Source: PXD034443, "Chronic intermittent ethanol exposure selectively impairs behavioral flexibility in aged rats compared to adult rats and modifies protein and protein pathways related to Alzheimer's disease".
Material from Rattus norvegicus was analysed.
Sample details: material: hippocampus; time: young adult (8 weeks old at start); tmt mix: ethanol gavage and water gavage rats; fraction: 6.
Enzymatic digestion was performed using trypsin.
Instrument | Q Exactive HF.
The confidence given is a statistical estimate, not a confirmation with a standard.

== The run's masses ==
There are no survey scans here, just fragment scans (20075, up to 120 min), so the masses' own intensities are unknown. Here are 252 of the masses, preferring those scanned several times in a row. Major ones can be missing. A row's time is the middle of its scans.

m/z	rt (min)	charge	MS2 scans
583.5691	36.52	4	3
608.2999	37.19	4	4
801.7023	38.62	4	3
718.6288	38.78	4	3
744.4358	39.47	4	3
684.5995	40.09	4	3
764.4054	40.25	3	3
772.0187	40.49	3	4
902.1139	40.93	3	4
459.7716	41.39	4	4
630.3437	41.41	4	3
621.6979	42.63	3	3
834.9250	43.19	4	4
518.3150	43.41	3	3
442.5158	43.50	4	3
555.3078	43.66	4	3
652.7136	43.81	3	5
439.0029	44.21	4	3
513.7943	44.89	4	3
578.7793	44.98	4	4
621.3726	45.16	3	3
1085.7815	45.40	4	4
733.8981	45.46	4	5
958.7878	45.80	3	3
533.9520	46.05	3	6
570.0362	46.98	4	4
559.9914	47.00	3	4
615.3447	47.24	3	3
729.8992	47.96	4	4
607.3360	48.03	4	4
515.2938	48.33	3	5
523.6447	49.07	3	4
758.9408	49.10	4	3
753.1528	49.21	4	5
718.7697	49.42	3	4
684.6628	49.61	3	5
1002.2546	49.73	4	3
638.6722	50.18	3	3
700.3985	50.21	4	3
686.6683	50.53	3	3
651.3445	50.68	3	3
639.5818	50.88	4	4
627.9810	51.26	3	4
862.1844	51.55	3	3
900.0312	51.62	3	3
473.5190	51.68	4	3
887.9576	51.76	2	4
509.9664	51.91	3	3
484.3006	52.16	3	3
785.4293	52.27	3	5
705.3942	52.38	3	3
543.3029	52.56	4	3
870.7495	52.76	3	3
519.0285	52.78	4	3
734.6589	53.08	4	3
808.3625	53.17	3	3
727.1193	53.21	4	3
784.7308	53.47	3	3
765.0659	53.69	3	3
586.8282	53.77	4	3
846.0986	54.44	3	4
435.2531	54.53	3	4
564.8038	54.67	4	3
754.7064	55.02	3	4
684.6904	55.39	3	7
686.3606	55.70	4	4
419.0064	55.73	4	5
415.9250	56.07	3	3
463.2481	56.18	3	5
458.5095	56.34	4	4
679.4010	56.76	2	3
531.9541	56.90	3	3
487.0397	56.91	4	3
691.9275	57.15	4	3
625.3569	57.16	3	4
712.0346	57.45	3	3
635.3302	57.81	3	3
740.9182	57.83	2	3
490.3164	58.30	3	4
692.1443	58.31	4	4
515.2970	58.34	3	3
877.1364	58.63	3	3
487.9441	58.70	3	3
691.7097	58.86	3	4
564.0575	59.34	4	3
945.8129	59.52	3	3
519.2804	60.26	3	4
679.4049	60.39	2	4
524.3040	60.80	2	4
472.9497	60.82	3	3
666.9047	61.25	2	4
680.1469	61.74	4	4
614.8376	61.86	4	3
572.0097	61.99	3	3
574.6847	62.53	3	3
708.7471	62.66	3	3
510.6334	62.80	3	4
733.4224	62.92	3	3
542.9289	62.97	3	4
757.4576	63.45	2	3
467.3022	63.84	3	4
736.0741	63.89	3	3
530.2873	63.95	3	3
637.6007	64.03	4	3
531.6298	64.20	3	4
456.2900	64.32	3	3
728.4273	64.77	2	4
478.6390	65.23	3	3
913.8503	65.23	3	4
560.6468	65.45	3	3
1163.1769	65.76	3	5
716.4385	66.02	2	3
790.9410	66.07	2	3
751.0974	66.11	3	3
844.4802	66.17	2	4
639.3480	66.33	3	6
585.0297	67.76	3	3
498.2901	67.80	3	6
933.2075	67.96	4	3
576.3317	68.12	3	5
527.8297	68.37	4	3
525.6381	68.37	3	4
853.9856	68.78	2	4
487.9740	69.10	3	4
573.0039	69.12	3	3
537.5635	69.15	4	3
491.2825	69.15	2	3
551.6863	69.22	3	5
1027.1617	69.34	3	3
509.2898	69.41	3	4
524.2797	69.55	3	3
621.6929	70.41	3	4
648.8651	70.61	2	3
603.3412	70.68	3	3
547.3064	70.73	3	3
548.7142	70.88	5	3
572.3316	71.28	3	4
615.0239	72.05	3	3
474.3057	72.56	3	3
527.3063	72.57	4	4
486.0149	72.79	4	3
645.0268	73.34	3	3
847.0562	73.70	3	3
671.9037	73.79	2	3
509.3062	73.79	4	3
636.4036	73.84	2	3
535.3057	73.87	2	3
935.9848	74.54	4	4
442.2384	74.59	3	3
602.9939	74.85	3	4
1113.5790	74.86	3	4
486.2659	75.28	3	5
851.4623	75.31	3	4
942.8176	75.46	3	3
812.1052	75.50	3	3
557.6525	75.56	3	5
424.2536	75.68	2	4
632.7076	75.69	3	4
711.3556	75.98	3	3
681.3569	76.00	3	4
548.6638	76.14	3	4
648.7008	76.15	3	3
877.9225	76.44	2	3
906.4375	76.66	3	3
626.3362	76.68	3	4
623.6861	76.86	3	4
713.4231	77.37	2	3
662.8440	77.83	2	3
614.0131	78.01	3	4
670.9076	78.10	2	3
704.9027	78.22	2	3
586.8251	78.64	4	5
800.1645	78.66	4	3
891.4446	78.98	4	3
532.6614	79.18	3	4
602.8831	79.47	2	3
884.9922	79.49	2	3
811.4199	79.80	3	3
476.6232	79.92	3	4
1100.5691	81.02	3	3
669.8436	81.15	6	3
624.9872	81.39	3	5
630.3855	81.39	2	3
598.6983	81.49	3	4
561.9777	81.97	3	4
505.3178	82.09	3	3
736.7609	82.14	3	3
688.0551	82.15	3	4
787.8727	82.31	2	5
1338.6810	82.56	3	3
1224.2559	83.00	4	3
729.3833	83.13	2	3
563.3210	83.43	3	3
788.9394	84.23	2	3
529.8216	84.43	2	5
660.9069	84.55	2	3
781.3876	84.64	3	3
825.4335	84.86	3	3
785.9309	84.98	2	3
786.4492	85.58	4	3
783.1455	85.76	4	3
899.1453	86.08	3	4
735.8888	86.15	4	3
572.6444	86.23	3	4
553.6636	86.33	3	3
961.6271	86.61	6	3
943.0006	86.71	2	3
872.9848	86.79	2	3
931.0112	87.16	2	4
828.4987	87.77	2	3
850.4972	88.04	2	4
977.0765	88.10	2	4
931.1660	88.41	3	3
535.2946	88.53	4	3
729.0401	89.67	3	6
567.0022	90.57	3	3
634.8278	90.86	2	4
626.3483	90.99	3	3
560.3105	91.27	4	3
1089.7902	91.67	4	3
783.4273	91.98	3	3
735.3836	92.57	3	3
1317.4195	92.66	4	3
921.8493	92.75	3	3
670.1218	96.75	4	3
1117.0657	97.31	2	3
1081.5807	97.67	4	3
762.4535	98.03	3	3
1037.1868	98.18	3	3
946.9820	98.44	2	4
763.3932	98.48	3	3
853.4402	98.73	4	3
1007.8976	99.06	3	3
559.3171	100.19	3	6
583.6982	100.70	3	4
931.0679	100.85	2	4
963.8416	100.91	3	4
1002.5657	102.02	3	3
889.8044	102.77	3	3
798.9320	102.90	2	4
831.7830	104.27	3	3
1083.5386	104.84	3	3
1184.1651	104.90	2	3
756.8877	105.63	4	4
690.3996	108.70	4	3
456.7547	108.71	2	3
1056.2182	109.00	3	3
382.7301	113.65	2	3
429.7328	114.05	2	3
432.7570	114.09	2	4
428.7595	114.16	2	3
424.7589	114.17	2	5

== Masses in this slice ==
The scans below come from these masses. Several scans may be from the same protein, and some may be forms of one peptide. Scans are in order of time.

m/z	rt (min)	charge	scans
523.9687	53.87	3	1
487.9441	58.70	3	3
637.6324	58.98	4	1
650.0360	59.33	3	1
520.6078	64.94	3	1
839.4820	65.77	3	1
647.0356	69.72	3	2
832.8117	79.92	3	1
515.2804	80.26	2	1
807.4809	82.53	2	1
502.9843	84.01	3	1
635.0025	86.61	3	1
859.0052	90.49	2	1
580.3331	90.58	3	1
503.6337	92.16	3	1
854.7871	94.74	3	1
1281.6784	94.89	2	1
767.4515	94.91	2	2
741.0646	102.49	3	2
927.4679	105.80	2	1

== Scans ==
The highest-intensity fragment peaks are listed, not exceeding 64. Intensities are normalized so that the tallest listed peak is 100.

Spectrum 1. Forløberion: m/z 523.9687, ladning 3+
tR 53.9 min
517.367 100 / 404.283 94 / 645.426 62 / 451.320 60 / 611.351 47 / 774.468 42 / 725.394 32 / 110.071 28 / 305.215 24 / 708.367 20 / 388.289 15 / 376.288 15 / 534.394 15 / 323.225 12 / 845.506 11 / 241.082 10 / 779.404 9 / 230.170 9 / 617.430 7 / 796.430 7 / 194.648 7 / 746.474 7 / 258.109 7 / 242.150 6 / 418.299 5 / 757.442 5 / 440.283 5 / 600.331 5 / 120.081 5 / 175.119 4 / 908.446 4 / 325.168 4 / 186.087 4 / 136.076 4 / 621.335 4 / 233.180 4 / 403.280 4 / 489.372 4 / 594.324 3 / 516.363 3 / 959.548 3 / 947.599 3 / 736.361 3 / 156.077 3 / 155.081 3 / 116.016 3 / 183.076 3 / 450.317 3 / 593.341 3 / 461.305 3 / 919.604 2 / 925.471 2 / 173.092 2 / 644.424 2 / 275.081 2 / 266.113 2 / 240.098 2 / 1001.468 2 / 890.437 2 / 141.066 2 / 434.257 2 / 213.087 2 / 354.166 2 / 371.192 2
Annotation: 451.320 is y1 +K[TMTpro], 611.351 is y2 +C[Carbamidomethyl], 725.394 is y3 +N, 796.430 is y4 +A, 925.471 is y5 +E, 404.283 is b1 +[TMTpro]-V, 517.367 is b2 +L, 645.426 is b3 +Q, 774.468 is b4 +E, 845.506 is b5 +A, 959.548 is b6 +N, 593.341 is y2-H2O, 594.324 is y2-NH3, 708.367 is y3-NH3, 779.404 is y4-NH3, 908.446 is y5-NH3, 757.442 is b4-NH3, 376.288 is a1, 489.372 is a2, 617.430 is a3, 746.474 is a4, 186.087 is internal AN, 240.098 is internal QE-H2O, 242.150 is internal LQ, 258.109 is internal QE, 275.081 is internal NC[Carbamidomethyl], 371.192 is internal LQE, 305.215 is whole tag
Suggested sequence: [TMTpro]-VLQEANC[Carbamidomethyl]K[TMTpro]
Confidence in the match: 99%
From: Coronin (Coro2b, F1LMV9)

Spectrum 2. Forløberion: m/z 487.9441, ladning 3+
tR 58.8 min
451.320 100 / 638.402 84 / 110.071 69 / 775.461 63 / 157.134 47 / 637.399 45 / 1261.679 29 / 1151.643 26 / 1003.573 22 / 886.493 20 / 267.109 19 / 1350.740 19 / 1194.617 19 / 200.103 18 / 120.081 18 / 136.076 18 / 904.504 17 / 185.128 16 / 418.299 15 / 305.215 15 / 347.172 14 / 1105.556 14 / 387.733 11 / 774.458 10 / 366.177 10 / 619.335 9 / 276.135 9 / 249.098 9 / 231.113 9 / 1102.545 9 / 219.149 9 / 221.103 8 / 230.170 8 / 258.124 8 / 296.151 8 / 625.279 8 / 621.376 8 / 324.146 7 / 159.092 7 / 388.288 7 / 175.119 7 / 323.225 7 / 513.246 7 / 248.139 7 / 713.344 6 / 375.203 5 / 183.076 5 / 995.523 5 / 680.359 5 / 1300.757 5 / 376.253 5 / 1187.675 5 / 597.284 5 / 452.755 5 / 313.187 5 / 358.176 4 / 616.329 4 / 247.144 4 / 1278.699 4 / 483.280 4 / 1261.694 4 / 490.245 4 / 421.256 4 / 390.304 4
Annotation: 451.320 is y1 +K[TMTpro], 637.399 is y2 +W, 774.458 is y3 +H, 387.733 is y3²⁺, 185.128 is b2 +LA, 313.187 is b3 +Q, 157.134 is a2, 347.172 is internal AQF, 366.177 is internal VEH, 375.203 is internal QFV, 513.246 is internal FVEH, 110.071 is H immonium, 120.081 is F immonium, 159.092 is W immonium, 305.215 is whole tag
Suggested sequence: LAQFVEHWK[TMTpro]
Confidence in the match: 98%
From: Spectrin alpha chain, non-erythrocytic 1 (Sptan1, P16086)

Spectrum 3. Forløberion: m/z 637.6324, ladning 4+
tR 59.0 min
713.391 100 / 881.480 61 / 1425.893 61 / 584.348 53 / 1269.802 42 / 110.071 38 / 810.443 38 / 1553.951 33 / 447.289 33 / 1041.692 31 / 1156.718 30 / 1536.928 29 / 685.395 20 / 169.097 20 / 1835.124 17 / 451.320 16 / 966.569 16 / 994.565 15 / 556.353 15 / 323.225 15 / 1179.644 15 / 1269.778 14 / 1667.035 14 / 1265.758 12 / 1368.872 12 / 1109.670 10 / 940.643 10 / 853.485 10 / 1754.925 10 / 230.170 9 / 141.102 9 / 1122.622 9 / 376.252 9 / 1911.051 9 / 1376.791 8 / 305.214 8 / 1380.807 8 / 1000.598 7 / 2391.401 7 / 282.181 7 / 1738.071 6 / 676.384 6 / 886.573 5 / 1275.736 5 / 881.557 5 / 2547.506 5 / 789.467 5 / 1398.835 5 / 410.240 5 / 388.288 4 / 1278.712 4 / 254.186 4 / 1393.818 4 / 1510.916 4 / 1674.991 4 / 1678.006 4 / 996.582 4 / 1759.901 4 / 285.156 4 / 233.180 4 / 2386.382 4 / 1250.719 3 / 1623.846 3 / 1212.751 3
Annotation: 451.320 is y1 +K[TMTpro], 940.643 is y3 +GK[TMTpro], 1041.692 is y4 +T, 1156.718 is y5 +D, 1269.802 is y6 +L, 1368.872 is y7 +V, 1425.893 is y8 +G, 1553.951 is y9 +Q, 1667.035 is y10 +I, 556.353 is y10³⁺, 1738.071 is y11 +A, 1835.124 is y12 +P, 376.252 is b1 +[TMTpro]-A, 447.289 is b2 +A, 584.348 is b3 +H, 713.391 is b4 +E, 810.443 is b5 +P, 881.480 is b6 +A, 994.565 is b7 +I, 1122.622 is b8 +Q, 1179.644 is b9 +G, 1278.712 is b10 +V, 1536.928 is y9-NH3, 685.395 is a4, 853.485 is a6, 966.569 is a7, 1250.719 is a10, 2547.506 is precursor, 141.102 is internal PA-CO, 169.097 is internal PA, 282.181 is internal PAI, 285.156 is internal QGV, 410.240 is internal PAIQ, 110.071 is H immonium, 305.214 is whole tag
Suggested sequence: [TMTpro]-AAHEPAIQGVLDTGK[TMTpro]K[TMTpro]
Confidence in the match: 99%
From: Spectrin alpha chain, non-erythrocytic 1 (Sptan1, P16086)

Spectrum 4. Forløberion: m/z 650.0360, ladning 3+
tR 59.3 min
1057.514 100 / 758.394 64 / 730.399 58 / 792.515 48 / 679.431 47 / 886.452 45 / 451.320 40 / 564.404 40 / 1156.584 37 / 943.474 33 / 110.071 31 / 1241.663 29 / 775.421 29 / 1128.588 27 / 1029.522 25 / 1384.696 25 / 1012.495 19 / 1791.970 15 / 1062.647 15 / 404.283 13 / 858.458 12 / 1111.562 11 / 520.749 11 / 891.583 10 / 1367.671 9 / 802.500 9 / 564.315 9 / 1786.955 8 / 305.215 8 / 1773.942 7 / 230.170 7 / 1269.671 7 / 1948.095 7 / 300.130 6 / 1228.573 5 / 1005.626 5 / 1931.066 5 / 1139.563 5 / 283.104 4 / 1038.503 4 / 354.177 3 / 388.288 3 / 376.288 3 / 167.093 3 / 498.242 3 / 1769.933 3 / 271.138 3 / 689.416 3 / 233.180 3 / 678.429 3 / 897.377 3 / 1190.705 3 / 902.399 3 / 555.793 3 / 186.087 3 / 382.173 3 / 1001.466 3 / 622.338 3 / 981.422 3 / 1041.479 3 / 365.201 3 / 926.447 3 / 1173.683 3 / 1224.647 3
Annotation: 451.320 is y1 +K[TMTpro], 564.404 is y2 +I, 679.431 is y3 +D, 792.515 is y4 +L, 891.583 is y5 +V, 1005.626 is y6 +N, 1062.647 is y7 +G, 1190.705 is y8 +Q, 404.283 is b1 +[TMTpro]-V, 564.315 is b2 +C[Carbamidomethyl], 758.394 is b4 +GH, 886.452 is b5 +Q, 943.474 is b6 +G, 1057.514 is b7 +N, 1156.584 is b8 +V, 1269.671 is b9 +L, 1384.696 is b10 +D, 1173.683 is y8-NH3, 926.447 is b6-NH3, 520.749 is b7-NH3²⁺, 1139.563 is b8-NH3, 1367.671 is b10-NH3, 376.288 is a1, 730.399 is a4, 858.458 is a5, 1029.522 is a7, 1128.588 is a8, 1948.095 is precursor, 186.087 is internal QG, 271.138 is internal GNV, 300.130 is internal QGN, 110.071 is H immonium, 305.215 is whole tag
Suggested sequence: [TMTpro]-VC[Carbamidomethyl]GHQGNVLDIK[TMTpro]
Confidence in the match: 99%
From: Coronin (Coro2b, F1LMV9)

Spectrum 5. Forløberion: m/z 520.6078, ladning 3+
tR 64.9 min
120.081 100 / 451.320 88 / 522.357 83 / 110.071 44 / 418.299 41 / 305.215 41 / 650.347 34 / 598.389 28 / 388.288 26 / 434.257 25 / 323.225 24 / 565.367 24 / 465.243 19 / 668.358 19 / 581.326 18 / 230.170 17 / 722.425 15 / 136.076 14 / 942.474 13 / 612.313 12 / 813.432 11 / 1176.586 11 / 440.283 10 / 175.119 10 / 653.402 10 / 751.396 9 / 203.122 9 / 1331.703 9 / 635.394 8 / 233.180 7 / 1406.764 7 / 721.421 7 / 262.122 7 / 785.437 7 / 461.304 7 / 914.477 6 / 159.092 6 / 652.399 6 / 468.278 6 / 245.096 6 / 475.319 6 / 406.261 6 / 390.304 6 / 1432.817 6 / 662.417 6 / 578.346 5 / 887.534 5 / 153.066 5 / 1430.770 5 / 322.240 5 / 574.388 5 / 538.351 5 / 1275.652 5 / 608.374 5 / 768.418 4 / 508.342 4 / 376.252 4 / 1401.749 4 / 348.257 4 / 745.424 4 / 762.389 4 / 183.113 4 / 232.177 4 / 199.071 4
Annotation: 451.320 is y1 +K[TMTpro], 598.389 is y2 +F, 745.424 is y3 +M[Oxidation], 434.257 is b1 +[TMTpro]-E, 581.326 is b2 +F, 668.358 is b3 +S, 650.347 is b3-H2O, 751.396 is b4-CH4SO, 406.261 is a1, 120.081 is F immonium, 305.215 is whole tag
Suggested sequence: [TMTpro]-EFSM[Oxidation]M[Oxidation]FK[TMTpro]
Confidence in the match: 99%
From: Spectrin alpha chain, non-erythrocytic 1 (Sptan1, P16086)

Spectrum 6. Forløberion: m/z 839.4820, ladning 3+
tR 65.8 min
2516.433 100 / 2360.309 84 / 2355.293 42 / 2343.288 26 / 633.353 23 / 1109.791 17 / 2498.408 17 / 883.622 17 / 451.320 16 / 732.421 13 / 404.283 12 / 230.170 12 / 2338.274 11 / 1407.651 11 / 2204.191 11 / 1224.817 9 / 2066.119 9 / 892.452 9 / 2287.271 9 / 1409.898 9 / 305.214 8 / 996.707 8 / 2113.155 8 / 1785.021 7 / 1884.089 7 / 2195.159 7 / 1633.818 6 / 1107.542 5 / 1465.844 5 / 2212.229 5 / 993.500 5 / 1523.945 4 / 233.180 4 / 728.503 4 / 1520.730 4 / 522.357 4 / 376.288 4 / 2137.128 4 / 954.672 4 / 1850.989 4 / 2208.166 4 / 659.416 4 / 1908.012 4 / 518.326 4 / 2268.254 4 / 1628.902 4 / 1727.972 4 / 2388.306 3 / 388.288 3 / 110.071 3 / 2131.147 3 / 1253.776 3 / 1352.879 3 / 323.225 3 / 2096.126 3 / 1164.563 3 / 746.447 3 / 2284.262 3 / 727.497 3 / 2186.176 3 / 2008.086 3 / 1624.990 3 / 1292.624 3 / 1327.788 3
Annotation: 451.320 is y1 +K[TMTpro], 883.622 is y2 +K[TMTpro], 996.707 is y3 +I, 1109.791 is y4 +L, 1224.817 is y5 +D, 1352.879 is y6 +Q, 1409.898 is y7 +G, 1523.945 is y8 +N, 1624.990 is y9 +T, 1785.021 is y10 +C[Carbamidomethyl], 1884.089 is y11 +V, 2113.155 is y13 +ND, 404.283 is b1 +[TMTpro]-V, 518.326 is b2 +N, 633.353 is b3 +D, 732.421 is b4 +V, 892.452 is b5 +C[Carbamidomethyl], 993.500 is b6 +T, 1107.542 is b7 +N, 1164.563 is b8 +G, 1292.624 is b9 +Q, 1407.651 is b10 +D, 1520.730 is b11 +L, 1633.818 is b12 +I, 2066.119 is b13 +K[TMTpro], 2096.126 is y13-NH3, 376.288 is a1, 2516.433 is precursor, 305.214 is whole tag
Suggested sequence: [TMTpro]-VNDVC[Carbamidomethyl]TNGQDLIK[TMTpro]K[TMTpro]
Confidence in the match: 99%
From: Spectrin alpha chain, non-erythrocytic 1 (Sptan1, P16086)

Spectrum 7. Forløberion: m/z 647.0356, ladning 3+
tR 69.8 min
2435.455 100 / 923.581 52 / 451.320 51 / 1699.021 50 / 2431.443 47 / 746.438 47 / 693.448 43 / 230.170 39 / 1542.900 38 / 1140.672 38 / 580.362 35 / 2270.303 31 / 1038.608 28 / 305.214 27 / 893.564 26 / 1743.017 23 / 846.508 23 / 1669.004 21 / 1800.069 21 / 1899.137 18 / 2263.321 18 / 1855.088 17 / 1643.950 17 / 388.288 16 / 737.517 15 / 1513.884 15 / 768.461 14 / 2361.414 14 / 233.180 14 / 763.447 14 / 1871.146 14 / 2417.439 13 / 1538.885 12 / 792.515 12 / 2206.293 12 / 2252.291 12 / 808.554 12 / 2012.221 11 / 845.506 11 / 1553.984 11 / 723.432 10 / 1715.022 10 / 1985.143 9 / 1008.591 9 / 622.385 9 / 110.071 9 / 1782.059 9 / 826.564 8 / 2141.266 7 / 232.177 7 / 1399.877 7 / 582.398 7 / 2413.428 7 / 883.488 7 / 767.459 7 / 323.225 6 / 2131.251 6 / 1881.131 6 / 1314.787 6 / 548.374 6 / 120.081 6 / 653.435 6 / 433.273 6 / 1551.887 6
Annotation: none
Suggested sequence: unassigned

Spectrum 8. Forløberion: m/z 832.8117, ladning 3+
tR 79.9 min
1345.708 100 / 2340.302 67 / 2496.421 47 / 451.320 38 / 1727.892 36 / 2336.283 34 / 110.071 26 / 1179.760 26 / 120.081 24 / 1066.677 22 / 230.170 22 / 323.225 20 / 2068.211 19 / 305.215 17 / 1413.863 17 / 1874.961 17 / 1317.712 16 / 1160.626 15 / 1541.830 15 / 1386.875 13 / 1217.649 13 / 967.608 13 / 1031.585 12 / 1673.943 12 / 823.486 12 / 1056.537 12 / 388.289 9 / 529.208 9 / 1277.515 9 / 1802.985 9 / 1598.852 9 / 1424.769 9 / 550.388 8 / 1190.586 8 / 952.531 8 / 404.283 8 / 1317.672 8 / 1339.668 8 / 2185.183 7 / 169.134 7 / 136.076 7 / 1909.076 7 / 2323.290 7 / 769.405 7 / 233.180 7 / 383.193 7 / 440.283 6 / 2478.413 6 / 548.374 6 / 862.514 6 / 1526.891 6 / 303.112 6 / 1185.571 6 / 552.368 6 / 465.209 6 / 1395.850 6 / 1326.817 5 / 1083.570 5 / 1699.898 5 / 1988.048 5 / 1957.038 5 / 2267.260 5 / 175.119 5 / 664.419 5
Annotation: 451.320 is y1 +K[TMTpro], 550.388 is y2 +V, 823.486 is y5 +EGS, 952.531 is y6 +E, 1083.570 is y7 +M, 1317.672 is y9 +FS, 967.608 is b3 +[TMTpro]-TK[TMTpro]E, 1066.677 is b4 +V, 1179.760 is b5 +I, 1413.863 is b7 +FS, 1673.943 is b9 +ME, 1802.985 is b10 +E, 1395.850 is b7-H2O, 1526.891 is b8-H2O, 2496.421 is precursor, 120.081 is F immonium, 305.215 is whole tag
Suggested sequence: [TMTpro]-TK[TMTpro]EVIFSMEEGSVK[TMTpro]
Confidence in the match: 99%
From: Echinoderm microtubule-associated protein-like 2 (Eml2, Q6P6T4)

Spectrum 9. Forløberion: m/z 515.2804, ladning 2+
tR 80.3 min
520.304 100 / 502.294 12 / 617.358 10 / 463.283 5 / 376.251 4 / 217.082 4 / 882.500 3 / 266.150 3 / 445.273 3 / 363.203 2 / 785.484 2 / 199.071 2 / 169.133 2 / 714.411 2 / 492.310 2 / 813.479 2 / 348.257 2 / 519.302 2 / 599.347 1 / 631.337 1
Annotation: 813.479 is y5, 217.082 is b2 +[Acetyl]-SS, 882.500 is y6-H2O, 199.071 is b2-H2O
Suggested sequence: [Acetyl]-SSFGTGK[TMTpro]
Confidence in the match: 60%
From: Echinoderm microtubule-associated protein-like 2 (Eml2, Q6P6T4), if the peptide is right

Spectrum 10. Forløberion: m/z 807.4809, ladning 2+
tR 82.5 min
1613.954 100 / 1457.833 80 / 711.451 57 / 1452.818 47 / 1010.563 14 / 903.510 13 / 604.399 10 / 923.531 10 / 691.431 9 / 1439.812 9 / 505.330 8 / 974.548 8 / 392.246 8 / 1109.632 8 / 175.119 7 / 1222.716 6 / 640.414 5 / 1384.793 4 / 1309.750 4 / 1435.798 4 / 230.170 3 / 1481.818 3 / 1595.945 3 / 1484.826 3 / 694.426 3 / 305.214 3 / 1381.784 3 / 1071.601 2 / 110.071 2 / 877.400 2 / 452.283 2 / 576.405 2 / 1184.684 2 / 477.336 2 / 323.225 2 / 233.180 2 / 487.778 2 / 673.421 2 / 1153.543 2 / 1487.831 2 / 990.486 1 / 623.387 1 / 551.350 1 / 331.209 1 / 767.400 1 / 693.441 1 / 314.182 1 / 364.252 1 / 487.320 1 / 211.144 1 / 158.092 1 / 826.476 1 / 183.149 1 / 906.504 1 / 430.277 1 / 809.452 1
Annotation: 175.119 is y1 +R, 331.209 is y3 +GV, 430.277 is y4 +V, 640.414 is y6 +PL, 711.451 is y7 +A, 826.476 is y8 +D, 923.531 is y9 +P, 1010.563 is y10 +S, 1109.632 is y11 +V, 1222.716 is y12 +L, 392.246 is b1 +[TMTpro]-S, 505.330 is b2 +L, 604.399 is b3 +V, 691.431 is b4 +S, 903.510 is b6 +PD, 974.548 is b7 +A, 1071.601 is b8 +P, 1184.684 is b9 +L, 158.092 is y1-NH3, 314.182 is y3-NH3, 623.387 is y6-NH3, 694.426 is y7-NH3, 809.452 is y8-NH3, 906.504 is y9-NH3, 487.320 is b2-H2O, 673.421 is b4-H2O, 364.252 is a1, 477.336 is a2, 576.405 is a3, 1613.954 is precursor, 305.214 is whole tag
Suggested sequence: [TMTpro]-SLVSPDAPLVGVR
Confidence in the match: 99%
From: Immunity-related GTPase Q (Irgq, A0ABK0M2S5)

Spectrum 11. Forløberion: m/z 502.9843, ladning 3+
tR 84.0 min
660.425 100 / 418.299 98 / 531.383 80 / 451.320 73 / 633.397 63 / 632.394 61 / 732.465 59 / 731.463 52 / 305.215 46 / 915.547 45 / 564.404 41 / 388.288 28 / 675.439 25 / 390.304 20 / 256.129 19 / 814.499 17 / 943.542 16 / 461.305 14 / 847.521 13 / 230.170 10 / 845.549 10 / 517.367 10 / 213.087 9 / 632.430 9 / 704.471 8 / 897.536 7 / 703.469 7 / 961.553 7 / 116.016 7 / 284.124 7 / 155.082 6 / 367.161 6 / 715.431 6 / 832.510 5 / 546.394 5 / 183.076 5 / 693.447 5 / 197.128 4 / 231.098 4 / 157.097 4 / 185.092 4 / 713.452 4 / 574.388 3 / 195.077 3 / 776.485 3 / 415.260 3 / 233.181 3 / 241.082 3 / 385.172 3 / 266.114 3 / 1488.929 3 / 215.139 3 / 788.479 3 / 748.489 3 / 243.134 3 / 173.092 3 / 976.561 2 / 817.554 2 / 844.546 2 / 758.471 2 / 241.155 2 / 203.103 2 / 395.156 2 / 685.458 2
Annotation: 451.320 is y1 +K[TMTpro], 564.404 is y2 +L, 693.447 is y3 +E, 776.485 is y4 +T[Dehydrated], 847.521 is y5 +A, 976.561 is y6 +E, 418.299 is b1 +[TMTpro]-L, 531.383 is b2 +L, 660.425 is b3 +E, 731.463 is b4 +A, 814.499 is b5 +T[Dehydrated], 943.542 is b6 +E, 546.394 is y2-H2O, 675.439 is y3-H2O, 758.471 is y4-H2O, 415.260 is y5-H2O²⁺, 713.452 is b4-H2O, 390.304 is a1, 632.430 is a3, 703.469 is a4, 915.547 is a6, 155.082 is internal AT[Dehydrated], 185.092 is internal T[Dehydrated]E-CO, 195.077 is internal T[Dehydrated]E-H2O, 213.087 is internal T[Dehydrated]E, 215.139 is internal LE-CO, 243.134 is internal LE, 266.114 is internal EAT[Dehydrated]-H2O, 284.124 is internal EAT[Dehydrated], 305.215 is whole tag
Suggested sequence: [TMTpro]-LLEAT[Dehydrated]ELK[TMTpro]
Confidence in the match: 50%
Runners-up: [TMTpro]-LLEATE[Dehydrated]LK[TMTpro] (confidence 35%)
Positional isomers that this scan does not fully resolve.
From: Spectrin alpha chain, non-erythrocytic 1 (Sptan1, P16086)

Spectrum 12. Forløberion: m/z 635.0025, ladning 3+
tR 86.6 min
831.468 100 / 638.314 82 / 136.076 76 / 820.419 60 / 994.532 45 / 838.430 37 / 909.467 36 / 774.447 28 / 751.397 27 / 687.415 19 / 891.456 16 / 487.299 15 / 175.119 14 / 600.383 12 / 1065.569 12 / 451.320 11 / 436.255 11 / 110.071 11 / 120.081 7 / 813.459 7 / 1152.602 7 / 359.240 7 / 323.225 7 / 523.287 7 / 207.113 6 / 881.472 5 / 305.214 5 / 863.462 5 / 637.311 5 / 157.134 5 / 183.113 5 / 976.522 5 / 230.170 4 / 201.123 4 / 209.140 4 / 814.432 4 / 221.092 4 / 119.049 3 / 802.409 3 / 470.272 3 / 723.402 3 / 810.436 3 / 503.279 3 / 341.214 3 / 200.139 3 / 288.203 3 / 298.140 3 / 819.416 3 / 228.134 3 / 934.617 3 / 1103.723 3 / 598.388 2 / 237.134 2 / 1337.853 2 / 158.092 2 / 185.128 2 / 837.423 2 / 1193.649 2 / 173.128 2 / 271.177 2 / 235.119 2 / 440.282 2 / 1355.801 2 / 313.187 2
Annotation: 175.119 is y1 +R, 288.203 is y2 +L, 359.240 is y3 +A, 487.299 is y4 +Q, 600.383 is y5 +I, 687.415 is y6 +S, 774.447 is y7 +S, 831.468 is y8 +G, 994.532 is y9 +Y, 1065.569 is y10 +A, 1152.602 is y11 +S, 436.255 is b1 +[TMTpro]-M, 523.287 is b2 +S, 638.314 is b3 +D, 751.397 is b4 +L, 838.430 is b5 +S, 909.467 is b6 +A, 158.092 is y1-NH3, 271.177 is y2-NH3, 470.272 is y4-NH3, 813.459 is y8-H2O, 976.522 is y9-H2O, 820.419 is b5-H2O, 891.456 is b6-H2O, 723.402 is a4, 810.436 is a5, 881.472 is a6, 157.134 is internal AL-CO, 173.128 is internal LS-CO, 183.113 is internal LS-H2O, 185.128 is internal AL, 201.123 is internal LS, 221.092 is internal YG, 313.187 is internal IQA, 136.076 is Y immonium, 305.214 is whole tag
Suggested sequence: [TMTpro]-MSDLSAYGSSIQALR
Confidence in the match: 99%
From: Spectrin alpha chain, non-erythrocytic 1 (Sptan1, P16086)

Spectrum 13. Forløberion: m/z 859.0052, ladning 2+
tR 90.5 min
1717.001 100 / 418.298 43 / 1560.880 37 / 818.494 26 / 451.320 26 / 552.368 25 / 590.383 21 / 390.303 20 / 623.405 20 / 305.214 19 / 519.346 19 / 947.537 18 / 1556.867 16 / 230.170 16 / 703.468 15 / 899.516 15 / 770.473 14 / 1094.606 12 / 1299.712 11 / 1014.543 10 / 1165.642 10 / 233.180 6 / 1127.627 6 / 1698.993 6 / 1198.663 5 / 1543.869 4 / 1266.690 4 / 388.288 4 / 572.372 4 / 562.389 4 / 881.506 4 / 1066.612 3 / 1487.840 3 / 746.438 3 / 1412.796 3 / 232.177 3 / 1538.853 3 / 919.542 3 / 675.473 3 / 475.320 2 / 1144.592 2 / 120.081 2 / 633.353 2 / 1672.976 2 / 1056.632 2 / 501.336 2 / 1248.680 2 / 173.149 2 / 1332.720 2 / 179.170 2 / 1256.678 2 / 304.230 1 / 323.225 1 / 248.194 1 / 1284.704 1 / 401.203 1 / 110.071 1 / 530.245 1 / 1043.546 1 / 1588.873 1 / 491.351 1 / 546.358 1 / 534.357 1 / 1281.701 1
Annotation: 451.320 is y1 +K[TMTpro], 552.368 is y2 +T, 623.405 is y3 +A, 770.473 is y4 +F, 899.516 is y5 +E, 1014.543 is y6 +D, 1127.627 is y7 +L, 1198.663 is y8 +A, 1299.712 is y9 +T, 418.298 is b1 +[TMTpro]-I, 519.346 is b2 +T, 590.383 is b3 +A, 703.468 is b4 +L, 818.494 is b5 +D, 947.537 is b6 +E, 1094.606 is b7 +F, 1165.642 is b8 +A, 1266.690 is b9 +T, 534.357 is y2-H2O, 881.506 is y5-H2O, 1281.701 is y9-H2O, 501.336 is b2-H2O, 572.372 is b3-H2O, 1248.680 is b9-H2O, 390.303 is a1, 491.351 is a2, 562.389 is a3, 675.473 is a4, 919.542 is a6, 1066.612 is a7, 1717.001 is precursor, 401.203 is internal TALD, 120.081 is F immonium, 305.214 is whole tag
Suggested sequence: [TMTpro]-ITALDEFATK[TMTpro]
Confidence in the match: 99%
From: Spectrin alpha chain, non-erythrocytic 1 (Sptan1, P16086)

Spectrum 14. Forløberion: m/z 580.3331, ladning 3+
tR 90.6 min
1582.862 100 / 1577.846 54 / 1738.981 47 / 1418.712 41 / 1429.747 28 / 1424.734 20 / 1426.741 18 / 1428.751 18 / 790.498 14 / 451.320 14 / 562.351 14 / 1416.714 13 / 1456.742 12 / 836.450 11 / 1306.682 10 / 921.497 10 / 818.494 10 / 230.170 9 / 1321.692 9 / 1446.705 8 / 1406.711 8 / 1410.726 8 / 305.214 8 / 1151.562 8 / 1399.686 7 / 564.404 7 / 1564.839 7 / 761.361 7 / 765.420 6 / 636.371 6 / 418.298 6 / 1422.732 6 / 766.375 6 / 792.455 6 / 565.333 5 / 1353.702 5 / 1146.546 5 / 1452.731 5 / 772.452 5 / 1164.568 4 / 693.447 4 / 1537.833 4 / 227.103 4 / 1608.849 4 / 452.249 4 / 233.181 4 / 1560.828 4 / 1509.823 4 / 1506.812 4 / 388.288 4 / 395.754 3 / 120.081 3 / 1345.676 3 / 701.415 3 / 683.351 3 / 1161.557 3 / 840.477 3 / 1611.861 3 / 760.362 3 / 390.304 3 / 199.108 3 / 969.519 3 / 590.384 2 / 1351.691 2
Annotation: 451.320 is y1 +K[TMTpro], 921.497 is y5, 1321.692 is y9, 418.298 is b1 +[TMTpro]-I, 590.384 is b3 +TA, 818.494 is b5 +LD, 969.519 is b6 +E[Cation:Na], 452.249 is y5-H2O²⁺, 390.304 is a1, 790.498 is a5, 1738.981 is precursor, 120.081 is F immonium, 305.214 is whole tag
Suggested sequence: [TMTpro]-ITALDEFATK[TMTpro] and a sodium ion in place of a proton (+21.982 Da), position not fixed by the fragments
Confidence in the match: 40%
Runners-up: [TMTpro]-LEELC[Carbamidomethyl]PELK[TMTpro] (confidence 10%)
More than one sequence is compatible with the scan.
From: Spectrin alpha chain, non-erythrocytic 1 (Sptan1, P16086), if the peptide is right

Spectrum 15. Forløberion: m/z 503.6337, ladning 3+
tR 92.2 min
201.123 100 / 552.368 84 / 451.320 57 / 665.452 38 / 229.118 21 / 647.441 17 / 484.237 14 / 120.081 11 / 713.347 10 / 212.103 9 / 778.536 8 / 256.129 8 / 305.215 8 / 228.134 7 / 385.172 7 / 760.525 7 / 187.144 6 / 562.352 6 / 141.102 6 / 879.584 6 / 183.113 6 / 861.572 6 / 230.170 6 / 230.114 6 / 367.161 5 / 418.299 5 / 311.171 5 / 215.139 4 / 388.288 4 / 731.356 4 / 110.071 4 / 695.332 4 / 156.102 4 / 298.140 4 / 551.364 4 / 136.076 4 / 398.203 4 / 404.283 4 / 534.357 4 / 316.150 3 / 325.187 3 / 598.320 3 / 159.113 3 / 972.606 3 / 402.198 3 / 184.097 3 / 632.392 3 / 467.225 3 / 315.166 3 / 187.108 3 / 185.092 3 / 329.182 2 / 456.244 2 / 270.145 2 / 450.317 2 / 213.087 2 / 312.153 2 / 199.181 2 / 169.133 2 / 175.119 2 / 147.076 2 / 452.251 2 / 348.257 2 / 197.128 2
Annotation: 451.320 is y1 +K[TMTpro], 552.368 is y2 +T, 665.452 is y3 +L, 778.536 is y4 +L, 879.584 is y5 +T, 229.118 is b2 +DL, 316.150 is b3 +S, 731.356 is b7, 534.357 is y2-H2O, 647.441 is y3-H2O, 760.525 is y4-H2O, 861.572 is y5-H2O, 298.140 is b3-H2O, 385.172 is b4-H2O, 484.237 is b5-H2O, 713.347 is b7-H2O, 201.123 is a2, 159.113 is internal SV-CO, 187.108 is internal SV, 187.144 is internal TL-CO, 197.128 is internal TL-H2O, 212.103 is internal QT-H2O, 215.139 is internal TL, 228.134 is internal VQ, 230.114 is internal QT, 311.171 is internal VQT-H2O, 315.166 is internal SVQ, 329.182 is internal VQT, 402.198 is internal SSVQ, 305.215 is whole tag
Suggested sequence: DLSSVQTLLTK[TMTpro]
Confidence in the match: 99%
From: Spectrin alpha chain, non-erythrocytic 1 (Sptan1, P16086)

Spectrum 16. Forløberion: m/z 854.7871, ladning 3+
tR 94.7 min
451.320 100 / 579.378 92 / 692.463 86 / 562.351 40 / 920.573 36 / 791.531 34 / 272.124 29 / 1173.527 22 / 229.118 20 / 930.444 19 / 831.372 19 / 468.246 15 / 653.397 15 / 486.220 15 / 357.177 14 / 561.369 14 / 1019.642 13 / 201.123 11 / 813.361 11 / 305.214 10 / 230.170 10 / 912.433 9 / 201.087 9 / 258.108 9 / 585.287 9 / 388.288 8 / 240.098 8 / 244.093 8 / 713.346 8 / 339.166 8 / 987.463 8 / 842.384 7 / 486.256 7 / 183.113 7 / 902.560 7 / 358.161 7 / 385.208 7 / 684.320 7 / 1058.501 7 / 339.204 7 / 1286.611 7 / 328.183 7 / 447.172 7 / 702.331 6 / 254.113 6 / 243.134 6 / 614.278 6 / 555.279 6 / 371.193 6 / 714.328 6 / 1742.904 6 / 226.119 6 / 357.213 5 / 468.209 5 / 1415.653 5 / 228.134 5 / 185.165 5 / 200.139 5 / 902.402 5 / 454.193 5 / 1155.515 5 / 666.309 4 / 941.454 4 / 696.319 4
Annotation: 451.320 is y1 +K[TMTpro], 579.378 is y2 +Q, 692.463 is y3 +L, 791.531 is y4 +V, 920.573 is y5 +E, 1019.642 is y6 +V, 201.087 is b2 +EA, 272.124 is b3 +A, 385.208 is b4 +L, 486.256 is b5 +T, 702.331 is b7 +SE, 831.372 is b8 +E, 930.444 is b9 +V, 987.463 is b10 +G, 1058.501 is b11 +A, 1173.527 is b12 +D, 1286.611 is b13 +L, 1415.653 is b14 +E, 561.369 is y2-H2O, 562.351 is y2-NH3, 902.560 is y5-H2O, 254.113 is b3-H2O, 468.246 is b5-H2O, 555.279 is b6-H2O, 684.320 is b7-H2O, 813.361 is b8-H2O, 912.433 is b9-H2O, 1155.515 is b12-H2O, 357.213 is a4, 200.139 is internal QV-CO, 201.123 is internal EV-CO, 228.134 is internal QV, 229.118 is internal EV, 240.098 is internal EQ-H2O, 243.134 is internal LE, 244.093 is internal GAD, 258.108 is internal EQ, 339.166 is internal EQV-H2O, 357.177 is internal EQV, 358.161 is internal EEV, 371.193 is internal LEQ, 447.172 is internal TSEE, 486.220 is internal DLEQ, 305.214 is whole tag
Suggested sequence: EAALTSEEVGADLEQVEVLQK[TMTpro]
Confidence in the match: 99%
From: Spectrin alpha chain, non-erythrocytic 1 (Sptan1, P16086)

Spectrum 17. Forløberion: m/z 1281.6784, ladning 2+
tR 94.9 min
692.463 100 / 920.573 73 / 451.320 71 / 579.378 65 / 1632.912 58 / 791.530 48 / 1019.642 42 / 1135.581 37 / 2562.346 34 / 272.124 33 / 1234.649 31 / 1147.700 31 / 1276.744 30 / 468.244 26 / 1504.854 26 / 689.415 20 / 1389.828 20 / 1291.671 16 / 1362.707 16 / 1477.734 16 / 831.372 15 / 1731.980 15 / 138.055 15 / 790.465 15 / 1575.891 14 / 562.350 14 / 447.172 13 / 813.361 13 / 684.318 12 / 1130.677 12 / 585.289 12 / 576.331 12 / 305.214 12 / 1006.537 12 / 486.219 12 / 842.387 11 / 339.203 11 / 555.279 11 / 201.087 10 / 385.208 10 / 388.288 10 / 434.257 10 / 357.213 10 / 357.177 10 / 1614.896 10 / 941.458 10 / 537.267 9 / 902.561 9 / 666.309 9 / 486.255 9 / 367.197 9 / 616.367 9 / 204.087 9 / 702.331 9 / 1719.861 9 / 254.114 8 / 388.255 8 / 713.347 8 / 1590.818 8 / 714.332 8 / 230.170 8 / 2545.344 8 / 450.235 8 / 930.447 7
The same neutral mass as scan 16, in a different charge state and at about the same time. Shared peaks include that scan's b8, b9, y1, y2, y3, y4, y5 and y6.
Annotation: 451.320 is y1 +K[TMTpro], 579.378 is y2 +Q, 692.463 is y3 +L, 791.530 is y4 +V, 920.573 is y5 +E, 1019.642 is y6 +V, 1147.700 is y7 +Q, 1276.744 is y8 +E, 1389.828 is y9 +L, 1504.854 is y10 +D, 1575.891 is y11 +A, 1632.912 is y12 +G, 1731.980 is y13 +V, 201.087 is b2 +EA, 272.124 is b3 +A, 385.208 is b4 +L, 486.255 is b5 +T, 702.331 is b7 +SE, 831.372 is b8 +E, 930.447 is b9 +V, 562.350 is y2-NH3, 902.561 is y5-H2O, 1130.677 is y7-NH3, 1614.896 is y12-H2O, 254.114 is b3-H2O, 367.197 is b4-H2O, 468.244 is b5-H2O, 555.279 is b6-H2O, 684.318 is b7-H2O, 813.361 is b8-H2O, 357.213 is a4, 2562.346 is precursor, 357.177 is internal EQV, 447.172 is internal TSEE, 486.219 is internal DLEQ, 305.214 is whole tag
Suggested sequence: EAALTSEEVGADLEQVEVLQK[TMTpro]
Confidence in the match: 99%
From: Spectrin alpha chain, non-erythrocytic 1 (Sptan1, P16086)

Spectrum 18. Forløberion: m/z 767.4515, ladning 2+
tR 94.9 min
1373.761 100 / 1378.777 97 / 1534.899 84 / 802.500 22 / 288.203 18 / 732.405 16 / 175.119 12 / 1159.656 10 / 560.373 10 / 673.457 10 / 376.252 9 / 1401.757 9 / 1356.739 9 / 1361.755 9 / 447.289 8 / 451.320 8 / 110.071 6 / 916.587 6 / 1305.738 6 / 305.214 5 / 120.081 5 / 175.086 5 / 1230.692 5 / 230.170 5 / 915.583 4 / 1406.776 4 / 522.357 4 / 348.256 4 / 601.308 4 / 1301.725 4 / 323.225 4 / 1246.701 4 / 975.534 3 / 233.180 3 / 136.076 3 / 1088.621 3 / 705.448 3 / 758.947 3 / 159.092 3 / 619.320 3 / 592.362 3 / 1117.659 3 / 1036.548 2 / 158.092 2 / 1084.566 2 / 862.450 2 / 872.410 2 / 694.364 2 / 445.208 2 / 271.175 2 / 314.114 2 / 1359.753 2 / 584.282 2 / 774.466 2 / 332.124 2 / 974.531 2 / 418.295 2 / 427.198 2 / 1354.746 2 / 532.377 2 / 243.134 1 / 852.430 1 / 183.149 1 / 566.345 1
Annotation: 175.119 is y1 +R, 288.203 is y2 +L, 619.320 is y4 +W[Oxidation]E, 732.405 is y5 +L, 974.531 is y7 +LE, 376.252 is b1 +[TMTpro]-A, 447.289 is b2 +A, 560.373 is b3 +L, 673.457 is b4 +L, 802.500 is b5 +E, 915.583 is b6 +L, 1117.659 is b7 +W[Oxidation], 1246.701 is b8 +E, 158.092 is y1-NH3, 271.175 is y2-NH3, 601.308 is y4-H2O, 348.256 is a1, 532.377 is a3, 427.198 is internal ELW[Oxidation]-H2O, 445.208 is internal ELW[Oxidation], 159.092 is W immonium, 305.214 is whole tag
Suggested sequence: [TMTpro]-AALLELW[Oxidation]ELR
Confidence in the match: 90%
From: Spectrin alpha chain, non-erythrocytic 1 (Sptan1, P16086)

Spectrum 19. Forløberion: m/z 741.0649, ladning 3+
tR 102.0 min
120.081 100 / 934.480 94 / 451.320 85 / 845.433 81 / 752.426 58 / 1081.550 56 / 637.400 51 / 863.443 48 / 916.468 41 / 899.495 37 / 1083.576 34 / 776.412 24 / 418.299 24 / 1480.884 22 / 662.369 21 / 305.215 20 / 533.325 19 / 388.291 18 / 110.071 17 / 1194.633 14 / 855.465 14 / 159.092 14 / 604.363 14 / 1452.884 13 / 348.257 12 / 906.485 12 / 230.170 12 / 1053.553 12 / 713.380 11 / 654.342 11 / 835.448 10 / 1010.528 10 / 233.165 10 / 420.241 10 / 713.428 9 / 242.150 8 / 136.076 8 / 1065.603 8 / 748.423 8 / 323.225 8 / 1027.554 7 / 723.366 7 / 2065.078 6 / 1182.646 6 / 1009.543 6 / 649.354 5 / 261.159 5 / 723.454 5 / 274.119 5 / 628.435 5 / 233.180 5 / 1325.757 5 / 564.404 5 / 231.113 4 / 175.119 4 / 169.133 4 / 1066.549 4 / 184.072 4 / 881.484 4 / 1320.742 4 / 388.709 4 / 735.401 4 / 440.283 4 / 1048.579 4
Annotation: 451.320 is y1 +K[TMTpro], 637.400 is y2 +W, 752.426 is y3 +N[Deamidated], 899.495 is y4 +F, 1027.554 is y5 +Q, 418.299 is b1 +[TMTpro]-L, 533.325 is b2 +D, 662.369 is b3 +E, 776.412 is b4 +N, 863.443 is b5 +S, 934.480 is b6 +A, 1081.550 is b7 +F, 1194.633 is b8 +L, 881.484 is y4-H2O, 1010.528 is y5-NH3, 845.433 is b5-H2O, 916.468 is b6-H2O, 835.448 is a5, 906.485 is a6, 1053.553 is a7, 233.165 is internal FL-CO, 242.150 is internal LQ, 261.159 is internal FL, 120.081 is F immonium, 159.092 is W immonium, 305.215 is whole tag
Suggested sequence: [TMTpro]-LDENSAFLQFN[Deamidated]WK[TMTpro]
Confidence in the match: 99%
From: Spectrin alpha chain, non-erythrocytic 1 (Sptan1, P16086)

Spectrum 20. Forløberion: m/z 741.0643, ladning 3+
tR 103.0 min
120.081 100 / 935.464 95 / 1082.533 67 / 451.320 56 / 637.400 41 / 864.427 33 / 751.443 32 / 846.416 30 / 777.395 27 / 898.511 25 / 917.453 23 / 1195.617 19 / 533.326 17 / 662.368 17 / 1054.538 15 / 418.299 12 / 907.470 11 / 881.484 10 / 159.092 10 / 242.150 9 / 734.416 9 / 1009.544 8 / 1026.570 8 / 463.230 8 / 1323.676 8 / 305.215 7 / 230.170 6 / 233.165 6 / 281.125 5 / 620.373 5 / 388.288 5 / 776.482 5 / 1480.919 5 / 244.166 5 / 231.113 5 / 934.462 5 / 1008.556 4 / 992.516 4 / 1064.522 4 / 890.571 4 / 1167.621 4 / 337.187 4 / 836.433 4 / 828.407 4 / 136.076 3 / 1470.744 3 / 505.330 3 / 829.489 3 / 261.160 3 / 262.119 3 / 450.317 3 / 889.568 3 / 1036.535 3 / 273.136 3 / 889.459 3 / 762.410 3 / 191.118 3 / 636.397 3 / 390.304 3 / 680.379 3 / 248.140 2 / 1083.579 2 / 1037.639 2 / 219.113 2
Same precursor as scan 19. A modification may sit on another residue here, which would move the fragments between the two sites. The peaks in common include scan 19's b1, b2, b3, y1 and y2.
Annotation: 451.320 is y1 +K[TMTpro], 637.400 is y2 +W, 751.443 is y3 +N, 898.511 is y4 +F, 1026.570 is y5 +Q, 418.299 is b1 +[TMTpro]-L, 533.326 is b2 +D, 662.368 is b3 +E, 777.395 is b4 +N[Deamidated], 864.427 is b5 +S, 935.464 is b6 +A, 1082.533 is b7 +F, 1195.617 is b8 +L, 1323.676 is b9 +Q, 1470.744 is b10 +F, 620.373 is y2-NH3, 734.416 is y3-NH3, 881.484 is y4-NH3, 1009.544 is y5-NH3, 846.416 is b5-H2O, 917.453 is b6-H2O, 1064.522 is b7-H2O, 390.304 is a1, 505.330 is a2, 836.433 is a5, 907.470 is a6, 1054.538 is a7, 1167.621 is a8, 191.118 is internal AF-CO, 219.113 is internal AF, 233.165 is internal FL-CO, 242.150 is internal LQ, 261.160 is internal FL, 262.119 is internal FN, 120.081 is F immonium, 159.092 is W immonium, 305.215 is whole tag
Suggested sequence: [TMTpro]-LDEN[Deamidated]SAFLQFNWK[TMTpro]
Confidence in the match: 99%
From: Spectrin alpha chain, non-erythrocytic 1 (Sptan1, P16086)

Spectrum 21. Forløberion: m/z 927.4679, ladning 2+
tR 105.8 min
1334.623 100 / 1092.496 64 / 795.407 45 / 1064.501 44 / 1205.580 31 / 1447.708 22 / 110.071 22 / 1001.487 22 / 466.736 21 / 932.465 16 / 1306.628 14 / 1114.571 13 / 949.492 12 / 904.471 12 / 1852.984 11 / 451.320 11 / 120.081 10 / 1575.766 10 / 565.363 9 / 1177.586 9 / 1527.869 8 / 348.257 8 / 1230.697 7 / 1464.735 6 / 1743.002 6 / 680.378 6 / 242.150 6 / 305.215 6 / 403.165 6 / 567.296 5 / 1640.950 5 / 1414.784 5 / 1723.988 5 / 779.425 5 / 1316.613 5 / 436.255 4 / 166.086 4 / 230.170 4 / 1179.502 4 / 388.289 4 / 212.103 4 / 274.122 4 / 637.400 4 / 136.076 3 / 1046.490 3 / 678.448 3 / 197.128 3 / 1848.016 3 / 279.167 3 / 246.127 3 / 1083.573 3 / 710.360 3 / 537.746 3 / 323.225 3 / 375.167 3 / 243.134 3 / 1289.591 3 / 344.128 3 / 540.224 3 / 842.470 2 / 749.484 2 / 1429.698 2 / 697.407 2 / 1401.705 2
Annotation: 166.086 is y1 +F, 279.167 is y2 +L, 436.255 is b1 +[TMTpro]-M, 567.296 is b2 +M, 680.378 is b3 +L, 795.407 is b4 +D, 932.465 is b5 +H, 1092.496 is b6 +C[Carbamidomethyl], 1205.580 is b7 +L, 1334.623 is b8 +E, 1447.708 is b9 +L, 1575.766 is b10 +Q, 537.746 is b6-H2O²⁺, 1316.613 is b8-H2O, 1429.698 is b9-H2O, 904.471 is a5, 1064.501 is a6, 1177.586 is a7, 1306.628 is a8, 242.150 is internal LQ, 243.134 is internal LE, 246.127 is internal C[Carbamidomethyl]L-CO, 274.122 is internal C[Carbamidomethyl]L, 403.165 is internal C[Carbamidomethyl]LE, 540.224 is internal HC[Carbamidomethyl]LE, 110.071 is H immonium, 120.081 is F immonium, 305.215 is whole tag
Suggested sequence: [TMTpro]-MMLDHC[Carbamidomethyl]LELQLF
Confidence in the match: 99%
From: Spectrin alpha chain, non-erythrocytic 1 (Sptan1, P16086)

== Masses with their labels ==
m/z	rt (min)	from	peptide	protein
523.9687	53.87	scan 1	[TMTpro]-VLQEANC[Carbamidomethyl]K[TMTpro]	Coro2b
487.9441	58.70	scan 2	LAQFVEHWK[TMTpro]	Sptan1
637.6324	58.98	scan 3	[TMTpro]-AAHEPAIQGVLDTGK[TMTpro]K[TMTpro]	Sptan1
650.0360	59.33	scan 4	[TMTpro]-VC[Carbamidomethyl]GHQGNVLDIK[TMTpro]	Coro2b
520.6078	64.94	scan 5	[TMTpro]-EFSM[Oxidation]M[Oxidation]FK[TMTpro]	Sptan1
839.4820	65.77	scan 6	[TMTpro]-VNDVC[Carbamidomethyl]TNGQDLIK[TMTpro]K[TMTpro]	Sptan1
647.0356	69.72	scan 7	unknown	-
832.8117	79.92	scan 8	[TMTpro]-TK[TMTpro]EVIFSMEEGSVK[TMTpro]	Eml2
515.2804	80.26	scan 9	[Acetyl]-SSFGTGK[TMTpro] (uncertain)	Eml2, if the peptide is right
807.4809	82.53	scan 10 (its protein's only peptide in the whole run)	[TMTpro]-SLVSPDAPLVGVR	Irgq (rests on one peptide)
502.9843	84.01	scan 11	[TMTpro]-LLEAT[Dehydrated]ELK[TMTpro] (site uncertain)	Sptan1
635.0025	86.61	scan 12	[TMTpro]-MSDLSAYGSSIQALR	Sptan1
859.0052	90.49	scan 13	[TMTpro]-ITALDEFATK[TMTpro]	Sptan1
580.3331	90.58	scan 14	[TMTpro]-ITALDEFATK[TMTpro] with a sodium ion in place of a proton (+21.982 Da); the site is not settled (only a guess)	Sptan1, if the peptide is right
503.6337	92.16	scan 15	DLSSVQTLLTK[TMTpro]	Sptan1
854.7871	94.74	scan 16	EAALTSEEVGADLEQVEVLQK[TMTpro]	Sptan1
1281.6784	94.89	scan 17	EAALTSEEVGADLEQVEVLQK[TMTpro]	Sptan1
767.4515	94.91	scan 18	[TMTpro]-AALLELW[Oxidation]ELR	Sptan1
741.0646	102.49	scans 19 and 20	[TMTpro]-LDENSAFLQFN[Deamidated]WK[TMTpro]	Sptan1
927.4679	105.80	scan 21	[TMTpro]-MMLDHC[Carbamidomethyl]LELQLF	Sptan1

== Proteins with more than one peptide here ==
- Scans 1 and 4: 2 peptides of Coronin (Coro2b, F1LMV9). These scans cover residues 83-94 and 214-221 of its 480 residues.
- Scans 2, 3, 5, 6, 11, 12, 13, 15, 16, 17, 18, 19, 20 and 21: 12 peptides of Spectrin alpha chain, non-erythrocytic 1 (Sptan1, P16086). These scans cover residues 450-459, 523-532, 663-670, 936-950, 1111-1131, 1439-1450, 1814-1829, 1845-1853, 1926-1939, 1972-1984, 2007-2017 and 2327-2333 of its 2472 residues. Scan 14 may belong here too.